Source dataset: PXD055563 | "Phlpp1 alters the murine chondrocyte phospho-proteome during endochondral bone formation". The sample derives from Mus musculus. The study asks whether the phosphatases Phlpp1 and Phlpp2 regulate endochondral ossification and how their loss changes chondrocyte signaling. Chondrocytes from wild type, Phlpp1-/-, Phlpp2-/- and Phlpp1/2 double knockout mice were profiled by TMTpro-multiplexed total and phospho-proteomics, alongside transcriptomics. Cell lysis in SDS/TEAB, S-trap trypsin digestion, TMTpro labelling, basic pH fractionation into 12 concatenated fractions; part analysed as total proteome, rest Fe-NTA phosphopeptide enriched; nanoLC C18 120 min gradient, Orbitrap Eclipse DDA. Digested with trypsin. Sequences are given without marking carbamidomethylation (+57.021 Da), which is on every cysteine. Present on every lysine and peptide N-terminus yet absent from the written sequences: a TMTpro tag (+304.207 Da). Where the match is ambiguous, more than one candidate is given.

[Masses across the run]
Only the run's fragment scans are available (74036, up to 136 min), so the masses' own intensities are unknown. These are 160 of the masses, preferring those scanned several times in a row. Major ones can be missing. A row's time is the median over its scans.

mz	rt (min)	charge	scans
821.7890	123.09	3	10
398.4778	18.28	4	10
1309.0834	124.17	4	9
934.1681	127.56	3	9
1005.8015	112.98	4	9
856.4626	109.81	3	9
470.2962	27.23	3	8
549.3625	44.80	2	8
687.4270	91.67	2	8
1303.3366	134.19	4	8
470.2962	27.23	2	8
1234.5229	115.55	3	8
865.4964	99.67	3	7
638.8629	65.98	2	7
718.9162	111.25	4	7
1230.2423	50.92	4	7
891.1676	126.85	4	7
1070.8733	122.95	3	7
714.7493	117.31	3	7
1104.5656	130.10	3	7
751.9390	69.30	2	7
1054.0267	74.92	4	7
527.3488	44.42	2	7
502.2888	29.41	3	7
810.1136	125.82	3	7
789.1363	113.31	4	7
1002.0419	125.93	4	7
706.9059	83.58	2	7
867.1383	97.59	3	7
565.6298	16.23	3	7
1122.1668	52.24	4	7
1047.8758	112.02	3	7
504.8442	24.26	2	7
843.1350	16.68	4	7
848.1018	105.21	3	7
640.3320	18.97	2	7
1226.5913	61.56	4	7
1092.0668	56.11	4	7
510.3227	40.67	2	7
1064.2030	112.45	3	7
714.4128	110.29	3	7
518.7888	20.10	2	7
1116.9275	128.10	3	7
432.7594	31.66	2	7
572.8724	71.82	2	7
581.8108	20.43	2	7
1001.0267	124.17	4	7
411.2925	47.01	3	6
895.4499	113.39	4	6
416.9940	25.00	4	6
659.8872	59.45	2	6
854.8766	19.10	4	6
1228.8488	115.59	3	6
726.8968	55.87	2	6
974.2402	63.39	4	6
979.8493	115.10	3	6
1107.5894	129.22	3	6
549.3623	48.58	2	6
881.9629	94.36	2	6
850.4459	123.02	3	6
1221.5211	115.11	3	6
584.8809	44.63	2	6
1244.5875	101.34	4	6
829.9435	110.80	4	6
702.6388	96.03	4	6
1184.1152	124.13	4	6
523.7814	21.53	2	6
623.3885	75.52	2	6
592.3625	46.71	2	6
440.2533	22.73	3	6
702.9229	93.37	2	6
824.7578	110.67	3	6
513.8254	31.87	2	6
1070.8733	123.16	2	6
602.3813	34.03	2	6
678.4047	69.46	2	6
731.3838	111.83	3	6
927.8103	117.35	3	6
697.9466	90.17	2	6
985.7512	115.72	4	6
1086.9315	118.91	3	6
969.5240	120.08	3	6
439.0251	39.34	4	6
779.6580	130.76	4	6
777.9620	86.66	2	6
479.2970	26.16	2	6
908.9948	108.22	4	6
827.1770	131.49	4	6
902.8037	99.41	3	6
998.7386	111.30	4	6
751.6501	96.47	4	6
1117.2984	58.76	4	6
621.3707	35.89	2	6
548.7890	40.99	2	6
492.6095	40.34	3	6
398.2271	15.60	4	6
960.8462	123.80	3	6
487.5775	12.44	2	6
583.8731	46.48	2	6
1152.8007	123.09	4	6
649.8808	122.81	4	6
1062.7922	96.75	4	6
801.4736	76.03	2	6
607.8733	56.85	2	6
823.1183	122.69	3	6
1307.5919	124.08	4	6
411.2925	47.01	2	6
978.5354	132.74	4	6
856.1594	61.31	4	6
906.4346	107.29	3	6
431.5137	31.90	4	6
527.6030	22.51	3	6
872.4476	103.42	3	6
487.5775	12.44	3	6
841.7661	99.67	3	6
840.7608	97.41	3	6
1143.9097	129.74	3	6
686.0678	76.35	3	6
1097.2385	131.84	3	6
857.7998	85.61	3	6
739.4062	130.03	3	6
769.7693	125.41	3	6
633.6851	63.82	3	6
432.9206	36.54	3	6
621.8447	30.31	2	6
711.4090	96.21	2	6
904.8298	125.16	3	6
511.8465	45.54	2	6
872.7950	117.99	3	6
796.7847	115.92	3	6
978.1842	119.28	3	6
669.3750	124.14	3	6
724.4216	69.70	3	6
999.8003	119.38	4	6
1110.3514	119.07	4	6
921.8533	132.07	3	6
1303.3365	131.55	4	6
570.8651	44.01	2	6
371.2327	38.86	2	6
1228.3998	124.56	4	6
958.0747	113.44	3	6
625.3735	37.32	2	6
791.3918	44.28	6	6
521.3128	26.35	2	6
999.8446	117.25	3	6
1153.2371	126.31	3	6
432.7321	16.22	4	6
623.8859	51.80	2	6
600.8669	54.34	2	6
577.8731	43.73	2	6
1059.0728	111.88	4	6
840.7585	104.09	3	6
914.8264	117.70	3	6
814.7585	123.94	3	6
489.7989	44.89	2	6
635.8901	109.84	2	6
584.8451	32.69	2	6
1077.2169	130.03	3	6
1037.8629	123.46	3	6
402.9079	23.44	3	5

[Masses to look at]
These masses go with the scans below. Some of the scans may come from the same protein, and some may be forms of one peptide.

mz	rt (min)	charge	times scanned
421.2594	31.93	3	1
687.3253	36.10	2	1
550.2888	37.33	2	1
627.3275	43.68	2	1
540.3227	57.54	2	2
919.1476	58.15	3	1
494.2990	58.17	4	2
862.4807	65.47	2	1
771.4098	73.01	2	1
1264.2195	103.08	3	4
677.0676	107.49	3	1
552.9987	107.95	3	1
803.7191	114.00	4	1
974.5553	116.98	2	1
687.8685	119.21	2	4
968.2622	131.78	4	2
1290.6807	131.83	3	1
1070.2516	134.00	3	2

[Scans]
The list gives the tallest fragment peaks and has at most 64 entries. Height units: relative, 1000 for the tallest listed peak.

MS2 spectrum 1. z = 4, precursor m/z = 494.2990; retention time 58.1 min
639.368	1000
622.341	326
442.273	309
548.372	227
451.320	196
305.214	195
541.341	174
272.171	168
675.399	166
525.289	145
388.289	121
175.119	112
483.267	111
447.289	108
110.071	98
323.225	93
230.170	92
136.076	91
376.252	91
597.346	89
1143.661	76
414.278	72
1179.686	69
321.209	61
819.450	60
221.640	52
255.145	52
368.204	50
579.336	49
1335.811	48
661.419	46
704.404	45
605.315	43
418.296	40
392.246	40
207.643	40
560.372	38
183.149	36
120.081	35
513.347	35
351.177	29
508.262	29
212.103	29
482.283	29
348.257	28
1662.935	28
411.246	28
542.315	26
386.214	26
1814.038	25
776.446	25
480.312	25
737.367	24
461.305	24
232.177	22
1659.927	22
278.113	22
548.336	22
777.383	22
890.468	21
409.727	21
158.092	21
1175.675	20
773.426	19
Labelled peaks: y1 = 175.119; y2 = 272.171; y4 = 542.315; y5 = 639.368; b1 = 376.252; b2 = 447.289; b3 = 560.372; b4 = 675.399; b7 = 1335.811; y1-NH3 = 158.092; y2-NH3 = 255.145; y3-NH3 = 411.246; y4-NH3 = 525.289; y5-NH3 = 622.341; y6-NH3 = 737.367; a1 = 348.257; internal-PN = 212.103; internal-PNR = 368.204; internal-KD = 548.336; internal-DLK = 661.419; internal-DLKD = 776.446; intact tag = 305.214
Top hit: AALDLKDPNRPR, confident, 99%

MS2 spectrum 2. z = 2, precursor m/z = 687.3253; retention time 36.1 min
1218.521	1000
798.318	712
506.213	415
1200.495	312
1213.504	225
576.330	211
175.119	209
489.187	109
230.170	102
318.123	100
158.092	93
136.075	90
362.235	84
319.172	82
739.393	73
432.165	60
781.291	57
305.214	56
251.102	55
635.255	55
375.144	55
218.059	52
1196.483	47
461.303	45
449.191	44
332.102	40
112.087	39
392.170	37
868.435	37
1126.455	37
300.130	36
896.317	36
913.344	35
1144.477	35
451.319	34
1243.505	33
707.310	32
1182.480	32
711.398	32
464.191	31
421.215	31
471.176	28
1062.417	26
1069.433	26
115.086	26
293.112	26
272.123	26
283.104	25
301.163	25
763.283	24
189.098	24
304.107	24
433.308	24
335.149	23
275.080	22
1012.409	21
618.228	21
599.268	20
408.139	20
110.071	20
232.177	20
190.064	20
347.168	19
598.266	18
Labelled peaks: y1 = 175.119; y2 = 335.149; y3 = 392.170; y4 = 449.191; y5 = 506.213; y6 = 635.255; y7 = 798.318; y8 = 913.344; y9 = 1012.409; b1 = 362.235; b2 = 461.303; b3 = 576.330; b4 = 739.393; b5 = 868.435; y1-NH3 = 158.092; y2-NH3 = 318.123; y3-NH3 = 375.144; y4-NH3 = 432.165; y5-NH3 = 489.187; y6-NH3 = 618.228; y7-NH3 = 781.291; y8-NH3 = 896.317; a2 = 433.308; a4 = 711.398; internal-GC-CO = 190.064; internal-GC = 218.059; internal-GGC = 275.080; internal-YE = 293.112; internal-GGGC = 332.102; internal-DYE = 408.139; imm R-NH3 = 112.087; imm Y = 136.075; intact tag = 305.214
Top hit: GVDYEGGGCR, confident, 99%

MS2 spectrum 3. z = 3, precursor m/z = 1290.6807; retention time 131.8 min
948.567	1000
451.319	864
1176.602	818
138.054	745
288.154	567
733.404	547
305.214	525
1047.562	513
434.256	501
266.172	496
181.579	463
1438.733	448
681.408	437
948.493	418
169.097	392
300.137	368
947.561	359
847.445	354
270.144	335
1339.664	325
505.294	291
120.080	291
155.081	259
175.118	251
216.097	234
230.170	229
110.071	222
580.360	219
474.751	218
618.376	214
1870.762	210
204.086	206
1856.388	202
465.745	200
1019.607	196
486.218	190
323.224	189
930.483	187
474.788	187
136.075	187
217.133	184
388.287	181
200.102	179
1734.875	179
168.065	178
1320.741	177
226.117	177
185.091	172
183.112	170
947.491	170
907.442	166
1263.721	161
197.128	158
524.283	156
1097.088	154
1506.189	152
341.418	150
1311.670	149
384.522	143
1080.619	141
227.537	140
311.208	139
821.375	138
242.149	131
Labelled peaks: y1 = 451.319; y2 = 580.360; y3 = 681.408; y6 = 948.567; y6++ = 474.788; y7 = 1019.607; y9 = 1263.721; y10 = 1320.741; b1 = 434.256; b2 = 505.294; b3 = 618.376; b4 = 733.404; b5 = 847.445; b6 = 948.493; b7 = 1047.562; b8 = 1176.602; b9 = 1339.664; b10 = 1438.733; b6-H2O = 930.483; a9 = 1311.670; internal-GP = 155.081; internal-PA = 169.097; internal-AQ = 200.102; internal-NT = 216.097; internal-APG = 226.117; internal-TPA = 270.144; internal-PAM = 300.137; internal-PAMW = 486.218; imm F = 120.080; imm Y = 136.075; intact tag = 305.214
Top hit: EALDNTVEYVAQNTPAMWLVGPFAPGITEK, confident, 99%

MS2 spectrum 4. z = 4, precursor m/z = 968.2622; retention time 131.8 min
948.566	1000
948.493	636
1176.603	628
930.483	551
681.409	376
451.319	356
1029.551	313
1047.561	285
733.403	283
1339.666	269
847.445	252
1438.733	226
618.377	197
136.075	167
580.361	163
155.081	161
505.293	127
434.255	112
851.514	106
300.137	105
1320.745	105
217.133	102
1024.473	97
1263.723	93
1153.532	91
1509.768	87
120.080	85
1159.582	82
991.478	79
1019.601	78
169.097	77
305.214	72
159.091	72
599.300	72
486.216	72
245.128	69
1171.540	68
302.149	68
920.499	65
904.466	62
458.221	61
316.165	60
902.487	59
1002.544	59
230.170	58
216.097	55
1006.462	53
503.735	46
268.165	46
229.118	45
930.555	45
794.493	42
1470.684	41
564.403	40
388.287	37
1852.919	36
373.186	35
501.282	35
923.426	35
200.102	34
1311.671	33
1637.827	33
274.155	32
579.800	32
Same neutral mass as scan 3, at another charge and at about the same time. Shared peaks include scan 3's b10, y1, y2, y3, y6, y7, y9 and y10.
Labelled peaks: y1 = 451.319; y2 = 580.361; y3 = 681.409; y4 = 794.493; y5 = 851.514; y6 = 948.566; y7 = 1019.601; y9 = 1263.723; y10 = 1320.745; b1 = 434.255; b2 = 505.293; b3 = 618.377; b4 = 733.403; b5 = 847.445; b6 = 948.493; b7 = 1047.561; b8 = 1176.603; b9 = 1339.666; b10 = 1438.733; b11 = 1509.768; b12 = 1637.827; b14 = 1852.919; y6-H2O = 930.555; b6-H2O = 930.483; b7-H2O = 1029.551; b8-NH3 = 1159.582; a6 = 920.499; a9 = 1311.671; internal-GP = 155.081; internal-PA = 169.097; internal-AQ = 200.102; internal-NT = 216.097; internal-PF-CO = 217.133; internal-LD = 229.118; internal-PF = 245.128; internal-PGI = 268.165; internal-PAM = 300.137; internal-GPF = 302.149; internal-PFA = 316.165; internal-GPFA = 373.186; internal-PAMW = 486.216; internal-PAMWL = 599.300; imm F = 120.080; imm Y = 136.075; imm W = 159.091; intact tag = 305.214
Top hit: EALDNTVEYVAQNTPAMWLVGPFAPGITEK, confident, 99%

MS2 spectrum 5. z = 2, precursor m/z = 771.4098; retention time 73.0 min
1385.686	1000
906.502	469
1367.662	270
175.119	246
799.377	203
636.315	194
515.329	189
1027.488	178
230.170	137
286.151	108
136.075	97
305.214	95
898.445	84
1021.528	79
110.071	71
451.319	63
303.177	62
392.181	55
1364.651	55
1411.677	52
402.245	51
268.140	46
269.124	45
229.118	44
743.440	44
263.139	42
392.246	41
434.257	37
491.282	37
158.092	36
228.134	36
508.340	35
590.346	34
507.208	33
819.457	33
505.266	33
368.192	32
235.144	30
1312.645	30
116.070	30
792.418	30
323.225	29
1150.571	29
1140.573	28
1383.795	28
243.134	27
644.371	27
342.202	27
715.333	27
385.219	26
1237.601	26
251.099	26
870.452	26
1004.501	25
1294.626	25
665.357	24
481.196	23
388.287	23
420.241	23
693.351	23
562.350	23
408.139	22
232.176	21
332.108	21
Labelled peaks: y1 = 175.119; y2 = 303.177; y3 = 402.245; y4 = 515.329; y5 = 644.371; y6 = 743.440; y7 = 906.502; y8 = 1021.528; y9 = 1150.571; b1 = 392.246; b3 = 636.315; b4 = 799.377; b5 = 898.445; b6 = 1027.488; b7 = 1140.573; y1-NH3 = 158.092; y2-NH3 = 286.151; y3-NH3 = 385.219; y8-NH3 = 1004.501; a5 = 870.452; internal-VQ = 228.134; internal-VE = 229.118; internal-YV-CO = 235.144; internal-EL = 243.134; internal-YV = 263.139; internal-VEL = 342.202; internal-YVE = 392.181; internal-EDY = 408.139; internal-YVEL = 505.266; internal-EDYV = 507.208; imm Y = 136.075; intact tag = 305.214
Top hit: SEDYVELVQR, confident, 99%

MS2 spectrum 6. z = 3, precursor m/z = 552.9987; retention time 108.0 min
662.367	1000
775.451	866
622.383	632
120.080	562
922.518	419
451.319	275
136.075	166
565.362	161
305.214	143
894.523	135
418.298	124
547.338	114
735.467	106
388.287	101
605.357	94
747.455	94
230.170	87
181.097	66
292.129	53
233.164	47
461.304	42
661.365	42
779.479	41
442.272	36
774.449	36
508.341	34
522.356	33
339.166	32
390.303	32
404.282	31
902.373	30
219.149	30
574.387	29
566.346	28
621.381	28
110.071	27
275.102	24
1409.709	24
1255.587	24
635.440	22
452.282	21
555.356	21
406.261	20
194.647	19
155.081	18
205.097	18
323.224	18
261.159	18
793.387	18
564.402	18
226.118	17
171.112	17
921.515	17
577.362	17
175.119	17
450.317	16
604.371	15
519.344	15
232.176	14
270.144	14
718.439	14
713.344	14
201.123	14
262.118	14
Labelled peaks: y1 = 451.319; y2 = 565.362; y3 = 622.383; y4 = 735.467; b1 = 418.298; b2 = 547.338; b3 = 662.367; b4 = 775.451; b5 = 922.518; y3-H2O = 604.371; y3-NH3 = 605.357; y4-NH3 = 718.439; a1 = 390.303; a2 = 519.344; a4 = 747.455; a5 = 894.523; internal-IG = 171.112; internal-LF-CO = 233.164; internal-LF = 261.159; imm F = 120.080; intact tag = 305.214
Top hit: LEDLFIGNK, confident, 99%

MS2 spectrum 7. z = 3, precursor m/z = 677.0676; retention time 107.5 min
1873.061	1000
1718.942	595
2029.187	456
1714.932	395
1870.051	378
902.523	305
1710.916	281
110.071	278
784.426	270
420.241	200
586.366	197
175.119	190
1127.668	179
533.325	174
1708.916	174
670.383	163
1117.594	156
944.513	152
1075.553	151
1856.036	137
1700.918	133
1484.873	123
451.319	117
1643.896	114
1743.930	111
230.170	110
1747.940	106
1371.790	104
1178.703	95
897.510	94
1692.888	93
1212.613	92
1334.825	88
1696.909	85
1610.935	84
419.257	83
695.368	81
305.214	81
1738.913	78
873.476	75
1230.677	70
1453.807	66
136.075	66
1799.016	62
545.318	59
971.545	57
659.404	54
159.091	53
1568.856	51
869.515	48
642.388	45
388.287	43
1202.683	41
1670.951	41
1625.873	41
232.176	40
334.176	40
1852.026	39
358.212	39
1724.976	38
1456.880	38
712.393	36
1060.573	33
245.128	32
Labelled peaks: y1 = 175.119; y4 = 545.318; y7 = 902.523; y8 = 1334.825; y10 = 1610.935; b1 = 419.257; b3 = 695.368; b4 = 1127.668; b6 = 1371.790; b7 = 1484.873; b8 = 1670.951; y8-NH3++ = 659.404; a7 = 1456.880; precursor = 2029.187; imm W = 159.091; intact tag = 305.214
Top hit: NFEKPFLWLAR, confident, 99%

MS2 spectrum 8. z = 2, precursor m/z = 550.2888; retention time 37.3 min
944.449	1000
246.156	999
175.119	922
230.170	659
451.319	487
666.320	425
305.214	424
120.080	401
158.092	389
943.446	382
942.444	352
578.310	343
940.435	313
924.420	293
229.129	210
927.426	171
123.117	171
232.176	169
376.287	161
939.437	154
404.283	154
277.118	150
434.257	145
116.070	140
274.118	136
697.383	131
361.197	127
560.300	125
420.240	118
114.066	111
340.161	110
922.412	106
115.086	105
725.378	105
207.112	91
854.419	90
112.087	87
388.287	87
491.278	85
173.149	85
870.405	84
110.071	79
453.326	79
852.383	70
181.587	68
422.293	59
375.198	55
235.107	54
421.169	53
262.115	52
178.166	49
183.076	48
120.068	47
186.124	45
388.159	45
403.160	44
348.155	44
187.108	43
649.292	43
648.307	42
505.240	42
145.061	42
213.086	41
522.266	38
Labelled peaks: y1 = 175.119; y2 = 246.156; y3 = 375.198; y4 = 522.266; y6 = 666.320; b1 = 434.257; b2 = 491.278; b3 = 578.310; b4 = 725.378; b5 = 854.419; y1-NH3 = 158.092; y2-NH3 = 229.129; y4-NH3 = 505.240; y6-H2O = 648.307; y6-NH3 = 649.292; b3-H2O = 560.300; a4 = 697.383; internal-FEA = 348.155; internal-GSFE = 421.169; imm R-NH3 = 112.087; imm F = 120.080; intact tag = 305.214
Top hit: EGSFEAR, confident, 99%

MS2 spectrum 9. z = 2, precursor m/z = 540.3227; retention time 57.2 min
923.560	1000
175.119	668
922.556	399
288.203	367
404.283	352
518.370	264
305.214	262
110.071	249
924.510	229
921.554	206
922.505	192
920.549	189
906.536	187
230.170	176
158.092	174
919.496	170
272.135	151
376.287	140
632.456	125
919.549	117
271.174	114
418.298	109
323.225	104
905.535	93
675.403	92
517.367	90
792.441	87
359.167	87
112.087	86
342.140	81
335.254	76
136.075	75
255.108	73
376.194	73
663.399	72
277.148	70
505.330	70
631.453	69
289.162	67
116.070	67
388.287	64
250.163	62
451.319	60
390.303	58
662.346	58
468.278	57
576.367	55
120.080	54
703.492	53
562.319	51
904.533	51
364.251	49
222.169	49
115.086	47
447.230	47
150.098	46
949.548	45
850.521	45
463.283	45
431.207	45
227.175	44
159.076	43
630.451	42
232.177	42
Labelled peaks: y1 = 175.119; y2 = 288.203; y6 = 662.346; b1 = 418.298; b2 = 505.330; b3 = 576.367; b4 = 663.399; b5 = 792.441; y1-NH3 = 158.092; y2-NH3 = 271.174; a1 = 390.303; imm R-NH3 = 112.087; intact tag = 305.214
Top hit: LSASELR, fairly confident, 85% / ISASELR, doubtful, 15%
The I/L forms fit the peaks equally well.

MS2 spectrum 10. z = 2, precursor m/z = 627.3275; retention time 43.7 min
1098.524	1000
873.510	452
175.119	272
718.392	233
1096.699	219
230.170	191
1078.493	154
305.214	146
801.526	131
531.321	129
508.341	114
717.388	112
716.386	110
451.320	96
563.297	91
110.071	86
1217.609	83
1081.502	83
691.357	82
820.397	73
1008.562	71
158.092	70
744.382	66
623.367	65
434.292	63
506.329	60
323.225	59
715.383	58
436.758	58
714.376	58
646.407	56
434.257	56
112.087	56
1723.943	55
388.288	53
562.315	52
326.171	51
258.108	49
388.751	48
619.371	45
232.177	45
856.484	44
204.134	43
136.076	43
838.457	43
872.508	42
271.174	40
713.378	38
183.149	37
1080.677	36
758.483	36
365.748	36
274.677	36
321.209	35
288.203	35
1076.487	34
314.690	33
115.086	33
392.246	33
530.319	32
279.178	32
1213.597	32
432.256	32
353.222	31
Labelled peaks: y1 = 175.119; y2 = 288.203; y4 = 432.256; y5 = 563.297; y7 = 820.397; b1 = 434.257; b2 = 562.315; b3 = 691.357; y1-NH3 = 158.092; y2-NH3 = 271.174; imm R-NH3 = 112.087; intact tag = 305.214
Top hit: EQEMGSLR, fairly confident, 90%

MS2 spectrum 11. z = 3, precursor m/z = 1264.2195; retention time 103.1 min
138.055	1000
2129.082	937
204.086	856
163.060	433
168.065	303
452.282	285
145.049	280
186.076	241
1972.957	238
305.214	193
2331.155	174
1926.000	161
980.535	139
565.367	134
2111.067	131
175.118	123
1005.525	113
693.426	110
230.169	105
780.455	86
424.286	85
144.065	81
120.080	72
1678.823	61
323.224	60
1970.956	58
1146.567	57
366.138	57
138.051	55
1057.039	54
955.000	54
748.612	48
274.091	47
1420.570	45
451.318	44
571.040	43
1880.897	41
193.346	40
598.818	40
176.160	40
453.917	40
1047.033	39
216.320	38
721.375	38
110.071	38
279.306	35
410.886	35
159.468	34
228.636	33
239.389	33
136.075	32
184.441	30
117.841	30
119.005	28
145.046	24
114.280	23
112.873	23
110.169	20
Labelled peaks: y1 = 175.118; y9 = 1146.567; b1 = 452.282; b2 = 565.367; b3 = 693.426; b4 = 780.455; b6 = 980.535; a1 = 424.286; HexNAc fragment oxonium = 138.055; HexNAc fragment oxonium = 144.065; HexNAc-2H2O oxonium = 168.065; HexNAc-H2O oxonium = 186.076; HexNAc oxonium = 204.086; HexHexNAc oxonium = 366.138; Y0 = 1926.000; Y1 = 2129.082; imm F = 120.080; imm Y = 136.075; intact tag = 305.214
Top hit: FLQSAEFFN[+1864.6342]YTVR, fairly confident, 90%

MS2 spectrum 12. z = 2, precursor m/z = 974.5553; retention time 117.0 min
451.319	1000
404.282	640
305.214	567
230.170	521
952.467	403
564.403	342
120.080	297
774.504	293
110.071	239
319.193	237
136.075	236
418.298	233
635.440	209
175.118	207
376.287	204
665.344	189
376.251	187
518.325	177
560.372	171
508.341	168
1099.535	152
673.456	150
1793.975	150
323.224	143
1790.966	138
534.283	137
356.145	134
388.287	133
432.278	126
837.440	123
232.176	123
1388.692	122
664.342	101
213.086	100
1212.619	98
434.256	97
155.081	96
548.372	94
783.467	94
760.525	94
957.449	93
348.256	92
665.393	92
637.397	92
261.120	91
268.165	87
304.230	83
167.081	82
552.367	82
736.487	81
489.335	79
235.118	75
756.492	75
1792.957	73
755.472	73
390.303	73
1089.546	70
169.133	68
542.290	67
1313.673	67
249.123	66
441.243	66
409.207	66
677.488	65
Labelled peaks: y1 = 451.319; y2 = 564.403; y3 = 635.440; y4 = 736.487; b1 = 404.282; b2 = 518.325; b3 = 665.393; b5 = 837.440; b6 = 952.467; b7 = 1099.535; b8 = 1212.619; b9 = 1313.673; a1 = 376.287; a3 = 637.397; imm F = 120.080; intact tag = 305.214
Top hit: VNFGDDFLTALK, confident, 99%

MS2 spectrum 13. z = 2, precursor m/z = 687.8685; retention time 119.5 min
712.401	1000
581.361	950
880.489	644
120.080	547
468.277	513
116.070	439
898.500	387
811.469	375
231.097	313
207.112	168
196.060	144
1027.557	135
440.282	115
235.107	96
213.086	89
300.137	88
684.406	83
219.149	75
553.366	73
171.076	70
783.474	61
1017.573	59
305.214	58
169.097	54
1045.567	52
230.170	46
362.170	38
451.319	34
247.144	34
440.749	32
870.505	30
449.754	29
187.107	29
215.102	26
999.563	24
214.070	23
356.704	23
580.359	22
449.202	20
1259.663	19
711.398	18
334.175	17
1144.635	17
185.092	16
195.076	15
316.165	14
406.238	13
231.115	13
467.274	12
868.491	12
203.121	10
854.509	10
Labelled peaks: y1 = 116.070; y2 = 231.097; b1 = 468.277; b2 = 581.361; b3 = 712.401; b4 = 811.469; b5 = 898.500; b6 = 1045.567; b7 = 1144.635; b8 = 1259.663; y2-H2O = 213.086; b5-H2O = 880.489; b6-H2O = 1027.557; a1 = 440.282; a2 = 553.366; a3 = 684.406; a4 = 783.474; a5 = 870.505; a6 = 1017.573; internal-VS-H2O = 169.097; internal-VS = 187.107; internal-MV-CO = 203.121; internal-SF-CO = 207.112; internal-VD = 215.102; internal-FV-CO = 219.149; internal-MV = 231.115; internal-SF = 235.107; internal-FV = 247.144; internal-VSF-H2O = 316.165; internal-VSF = 334.175; internal-FVD = 362.170; internal-SFVD = 449.202; imm F = 120.080; intact tag = 305.214
Top hit: YIMVSFVDP, confident, 99%

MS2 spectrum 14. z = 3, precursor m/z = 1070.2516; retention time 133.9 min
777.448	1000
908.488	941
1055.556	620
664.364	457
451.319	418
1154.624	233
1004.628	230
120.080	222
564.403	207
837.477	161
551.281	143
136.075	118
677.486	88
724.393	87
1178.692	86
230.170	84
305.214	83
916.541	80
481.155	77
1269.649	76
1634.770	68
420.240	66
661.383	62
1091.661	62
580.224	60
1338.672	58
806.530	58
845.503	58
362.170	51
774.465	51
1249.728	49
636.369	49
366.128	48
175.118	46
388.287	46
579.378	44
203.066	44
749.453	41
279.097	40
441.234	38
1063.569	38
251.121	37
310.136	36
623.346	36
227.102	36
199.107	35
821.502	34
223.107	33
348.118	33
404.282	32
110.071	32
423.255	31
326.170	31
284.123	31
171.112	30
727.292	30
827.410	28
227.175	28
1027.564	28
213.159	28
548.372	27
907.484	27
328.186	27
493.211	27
Labelled peaks: y1 = 451.319; y2 = 564.403; y3 = 677.486; y4 = 806.530; y6 = 1004.628; y7 = 1091.661; y8 = 1178.692; y9 = 1249.728; y13++ = 845.503; b1 = 420.240; b2 = 551.281; b3 = 664.364; b4 = 777.448; b5 = 908.488; b6 = 1055.556; b7 = 1154.624; b8 = 1269.649; b11 = 1634.770; b9-H2O = 1338.672; a3 = 636.369; a4 = 749.453; a6 = 1027.564; internal-PT-CO = 171.112; internal-PT = 199.107; internal-DS = 203.066; internal-VI = 213.159; internal-II = 227.175; internal-YD = 279.097; internal-DVI = 328.186; internal-DSY-H2O = 348.118; internal-FVD = 362.170; internal-DSY = 366.128; internal-PTEL = 441.234; internal-DSYD = 481.155; internal-MFVD = 493.211; imm F = 120.080; imm Y = 136.075; intact tag = 305.214
Top hit: DMIIMFVDSYDVILASSPTELLK, confident, 99%
Probably co-isolated: GNFTLPEVAECFDEITYVELQK (3+, m/z 1070.89): y2 = 579.378; b3 = 623.346; b4 = 724.393; y4 = 821.502; b5 = 837.477; b7 = 1063.569

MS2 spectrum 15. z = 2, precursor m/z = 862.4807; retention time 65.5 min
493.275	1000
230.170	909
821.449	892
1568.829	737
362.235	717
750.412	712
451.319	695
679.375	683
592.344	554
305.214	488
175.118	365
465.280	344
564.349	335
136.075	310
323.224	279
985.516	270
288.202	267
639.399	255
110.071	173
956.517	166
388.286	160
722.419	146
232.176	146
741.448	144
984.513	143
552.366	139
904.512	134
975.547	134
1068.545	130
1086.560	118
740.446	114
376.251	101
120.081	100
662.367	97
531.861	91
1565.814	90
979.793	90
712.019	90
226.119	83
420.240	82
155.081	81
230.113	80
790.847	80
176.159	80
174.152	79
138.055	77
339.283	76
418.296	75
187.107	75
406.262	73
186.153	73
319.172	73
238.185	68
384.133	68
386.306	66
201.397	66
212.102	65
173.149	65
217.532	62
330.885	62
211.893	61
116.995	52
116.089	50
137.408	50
Labelled peaks: y1 = 451.319; y2 = 552.366; y3 = 639.399; y4 = 740.446; b1 = 362.235; b2 = 493.275; b3 = 592.344; b4 = 679.375; b5 = 750.412; b6 = 821.449; b7 = 984.513; a2 = 465.280; a3 = 564.349; a5 = 722.419; a7 = 956.517; internal-VS = 187.107; internal-SAA-H2O = 212.102; internal-SAA = 230.113; imm Y = 136.075; intact tag = 305.214
Top hit: GMVSAAYTSTK, confident, 99%

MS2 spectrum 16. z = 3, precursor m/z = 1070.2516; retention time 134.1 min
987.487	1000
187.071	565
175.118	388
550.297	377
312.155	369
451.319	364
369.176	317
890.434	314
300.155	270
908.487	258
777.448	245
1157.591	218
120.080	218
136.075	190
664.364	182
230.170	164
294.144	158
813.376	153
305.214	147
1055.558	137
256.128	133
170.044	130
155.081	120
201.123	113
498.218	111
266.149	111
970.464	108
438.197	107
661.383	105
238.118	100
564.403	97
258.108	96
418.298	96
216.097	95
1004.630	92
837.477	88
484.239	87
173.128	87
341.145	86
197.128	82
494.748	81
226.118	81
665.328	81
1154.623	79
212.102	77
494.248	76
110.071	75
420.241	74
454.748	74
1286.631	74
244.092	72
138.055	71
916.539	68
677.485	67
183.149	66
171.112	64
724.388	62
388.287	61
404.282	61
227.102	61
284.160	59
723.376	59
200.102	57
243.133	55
The same precursor as scan 14 and at about the same time. The peaks in common include that scan's b4, b5, b6, b7, y1, y2, y3 and y6.
Labelled peaks: y1 = 451.319; y2 = 564.403; y3 = 677.485; y6 = 1004.630; b1 = 420.241; b3 = 664.364; b4 = 777.448; b5 = 908.487; b6 = 1055.558; b7 = 1154.623; imm F = 120.080; imm Y = 136.075; intact tag = 305.214
Top hit: DMIIMFVDSYDVILASSPTELLK, fairly confident, 90%

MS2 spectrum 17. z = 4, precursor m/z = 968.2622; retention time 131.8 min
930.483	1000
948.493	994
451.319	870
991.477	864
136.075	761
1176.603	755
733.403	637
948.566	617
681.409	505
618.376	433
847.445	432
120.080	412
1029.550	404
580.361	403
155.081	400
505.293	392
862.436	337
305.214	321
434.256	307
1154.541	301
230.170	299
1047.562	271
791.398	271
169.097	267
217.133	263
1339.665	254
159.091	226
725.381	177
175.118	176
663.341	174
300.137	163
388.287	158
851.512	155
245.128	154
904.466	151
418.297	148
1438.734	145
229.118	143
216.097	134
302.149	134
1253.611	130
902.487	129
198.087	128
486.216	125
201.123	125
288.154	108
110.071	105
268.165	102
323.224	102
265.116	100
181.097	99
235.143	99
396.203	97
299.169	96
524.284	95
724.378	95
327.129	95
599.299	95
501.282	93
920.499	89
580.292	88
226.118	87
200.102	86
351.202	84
Same precursor as scan 4 and at about the same time. Recurring here: scan 4's b8, b9, b10, y1, y2, y3, y5 and y6.
Labelled peaks: y1 = 451.319; y2 = 580.361; y3 = 681.409; y5 = 851.512; y6 = 948.566; b1 = 434.256; b2 = 505.293; b3 = 618.376; b4 = 733.403; b5 = 847.445; b6 = 948.493; b7 = 1047.562; b8 = 1176.603; b9 = 1339.665; b10 = 1438.734; b6-H2O = 930.483; b7-H2O = 1029.550; a6 = 920.499; internal-GP = 155.081; internal-PA = 169.097; internal-NT-H2O = 198.087; internal-AQ = 200.102; internal-TV = 201.123; internal-NT = 216.097; internal-PF-CO = 217.133; internal-APG = 226.118; internal-LD = 229.118; internal-PF = 245.128; internal-PGI = 268.165; internal-VAQ = 299.169; internal-PAM = 300.137; internal-GPF = 302.149; internal-PAMW = 486.216; internal-PAMWL = 599.299; imm F = 120.080; imm Y = 136.075; imm W = 159.091; intact tag = 305.214
Top hit: EALDNTVEYVAQNTPAMWLVGPFAPGITEK, confident, 99%

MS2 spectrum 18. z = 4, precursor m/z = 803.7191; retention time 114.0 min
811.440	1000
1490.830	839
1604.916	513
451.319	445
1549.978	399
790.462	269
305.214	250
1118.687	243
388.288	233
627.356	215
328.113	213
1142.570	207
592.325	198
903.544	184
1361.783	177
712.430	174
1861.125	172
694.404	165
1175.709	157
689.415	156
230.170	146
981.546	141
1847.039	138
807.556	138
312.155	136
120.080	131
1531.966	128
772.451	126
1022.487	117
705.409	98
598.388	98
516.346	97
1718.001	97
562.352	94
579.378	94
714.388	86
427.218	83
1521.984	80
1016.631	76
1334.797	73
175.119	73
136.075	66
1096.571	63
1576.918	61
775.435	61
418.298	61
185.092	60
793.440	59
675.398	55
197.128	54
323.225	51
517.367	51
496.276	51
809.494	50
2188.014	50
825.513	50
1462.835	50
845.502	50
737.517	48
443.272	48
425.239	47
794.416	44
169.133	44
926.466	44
Labelled peaks: y1 = 175.119; y5 = 627.356; y6 = 714.388; y7 = 811.440; y9 = 981.546; y10 = 1096.571; b2 = 517.367; b4 = 689.415; b5 = 790.462; b6 = 903.544; b7 = 1016.631; b9 = 1549.978; b12 = 1861.125; b23++ = 1462.835; y7-NH3 = 794.416; b5-H2O = 772.451; b9-H2O = 1531.966; a9 = 1521.984; internal-PVD = 312.155; internal-PVDI = 425.239; internal-PVDIA = 496.276; intact tag = 305.214
Top hit: VLGDTLLTKPVDIAADGLPSPNQLR, confident, 98%

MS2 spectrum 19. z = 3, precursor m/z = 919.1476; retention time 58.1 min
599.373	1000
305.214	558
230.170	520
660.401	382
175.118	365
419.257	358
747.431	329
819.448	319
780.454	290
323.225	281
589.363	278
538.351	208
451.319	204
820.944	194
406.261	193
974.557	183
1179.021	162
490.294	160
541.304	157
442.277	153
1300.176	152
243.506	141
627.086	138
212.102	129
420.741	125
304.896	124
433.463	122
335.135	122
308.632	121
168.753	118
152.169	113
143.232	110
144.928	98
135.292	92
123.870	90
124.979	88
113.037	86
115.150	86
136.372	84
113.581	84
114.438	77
Labelled peaks: y1 = 451.319; y2 = 538.351; y5 = 780.454; b1 = 419.257; b2 = 490.294; b3 = 589.363; b4 = 660.401; b5 = 747.431; b7 = 974.557; internal-GPG = 212.102; intact tag = 305.214
Top hit: NAVASVQNGPGGGTSSSSIGNASK, fairly confident, 90%

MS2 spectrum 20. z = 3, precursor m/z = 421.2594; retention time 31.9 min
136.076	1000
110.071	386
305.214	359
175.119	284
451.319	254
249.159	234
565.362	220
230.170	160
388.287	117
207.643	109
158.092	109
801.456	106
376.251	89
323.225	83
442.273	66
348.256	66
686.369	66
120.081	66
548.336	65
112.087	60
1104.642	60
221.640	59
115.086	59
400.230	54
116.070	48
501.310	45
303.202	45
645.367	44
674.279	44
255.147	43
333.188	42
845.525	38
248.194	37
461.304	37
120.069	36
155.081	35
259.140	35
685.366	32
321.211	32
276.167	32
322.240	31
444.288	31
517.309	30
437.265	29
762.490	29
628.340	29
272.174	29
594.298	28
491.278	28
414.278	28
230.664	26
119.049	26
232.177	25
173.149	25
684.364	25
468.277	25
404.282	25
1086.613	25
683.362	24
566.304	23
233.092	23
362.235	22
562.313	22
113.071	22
Labelled peaks: y1 = 175.119; y2 = 276.167; y4 = 517.309; y5 = 645.367; y7 = 801.456; b5++ = 437.265; y1-NH3 = 158.092; y2-NH3 = 259.140; y5-NH3 = 628.340; b2-NH3 = 501.310; imm R-NH3 = 112.087; intact tag = 305.214
Top hit: RGVQQLTR, fairly confident, 90%

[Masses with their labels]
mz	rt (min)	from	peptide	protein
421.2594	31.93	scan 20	RGVQQLTR	Scyl2
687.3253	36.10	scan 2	GVDYEGGGCR	Plod3
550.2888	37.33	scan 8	EGSFEAR	Plcg1
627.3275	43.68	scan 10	EQEMGSLR	Rilpl1
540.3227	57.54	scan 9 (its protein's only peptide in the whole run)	LSASELR	Smg6 (or a close relative) (rests on one peptide)
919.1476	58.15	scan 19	NAVASVQNGPGGGTSSSSIGNASK	Thoc2
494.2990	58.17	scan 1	AALDLKDPNRPR	Rilpl1
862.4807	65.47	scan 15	GMVSAAYTSTK	Plin3
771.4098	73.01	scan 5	SEDYVELVQR	Plod3
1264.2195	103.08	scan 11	FLQSAEFFN[+1864.6342]YTVR	Plod3
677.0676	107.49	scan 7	NFEKPFLWLAR	Ran
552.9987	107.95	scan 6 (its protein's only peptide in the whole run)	LEDLFIGNK	Nme7 (rests on one peptide)
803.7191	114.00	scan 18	VLGDTLLTKPVDIAADGLPSPNQLR	Plcg1
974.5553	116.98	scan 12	VNFGDDFLTALK	Tbce
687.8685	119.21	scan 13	YIMVSFVDP	Plod3
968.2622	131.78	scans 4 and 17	EALDNTVEYVAQNTPAMWLVGPFAPGITEK	Plin3
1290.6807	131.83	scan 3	EALDNTVEYVAQNTPAMWLVGPFAPGITEK	Plin3
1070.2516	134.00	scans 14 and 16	DMIIMFVDSYDVILASSPTELLK	Plod3

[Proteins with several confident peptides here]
- Scans 1 and 10: 2 peptides of RILP-like protein 1 (Rilpl1, Q9JJC6). These scans cover residues 237-244 and 285-296 of its 406 residues.
- Scans 2, 5, 11, 13, 14 and 16: 5 peptides of Multifunctional procollagen lysine hydroxylase and glycosyltransferase LH3 (Plod3, Q9R0E1). These scans cover residues 58-70, 108-130, 444-453, 686-695 and 733-741 of its 741 residues.
- Scans 3, 4, 15 and 17: 2 peptides of Perilipin-3 (Plin3, Q9DBG5). These scans cover residues 40-50 and 403-432 of its 437 residues.
- Scans 8 and 18: 2 peptides of 1-phosphatidylinositol 4,5-bisphosphate phosphodiesterase gamma-1 (Plcg1, Q62077). These scans cover residues 432-456 and 1246-1252 of its 1302 residues.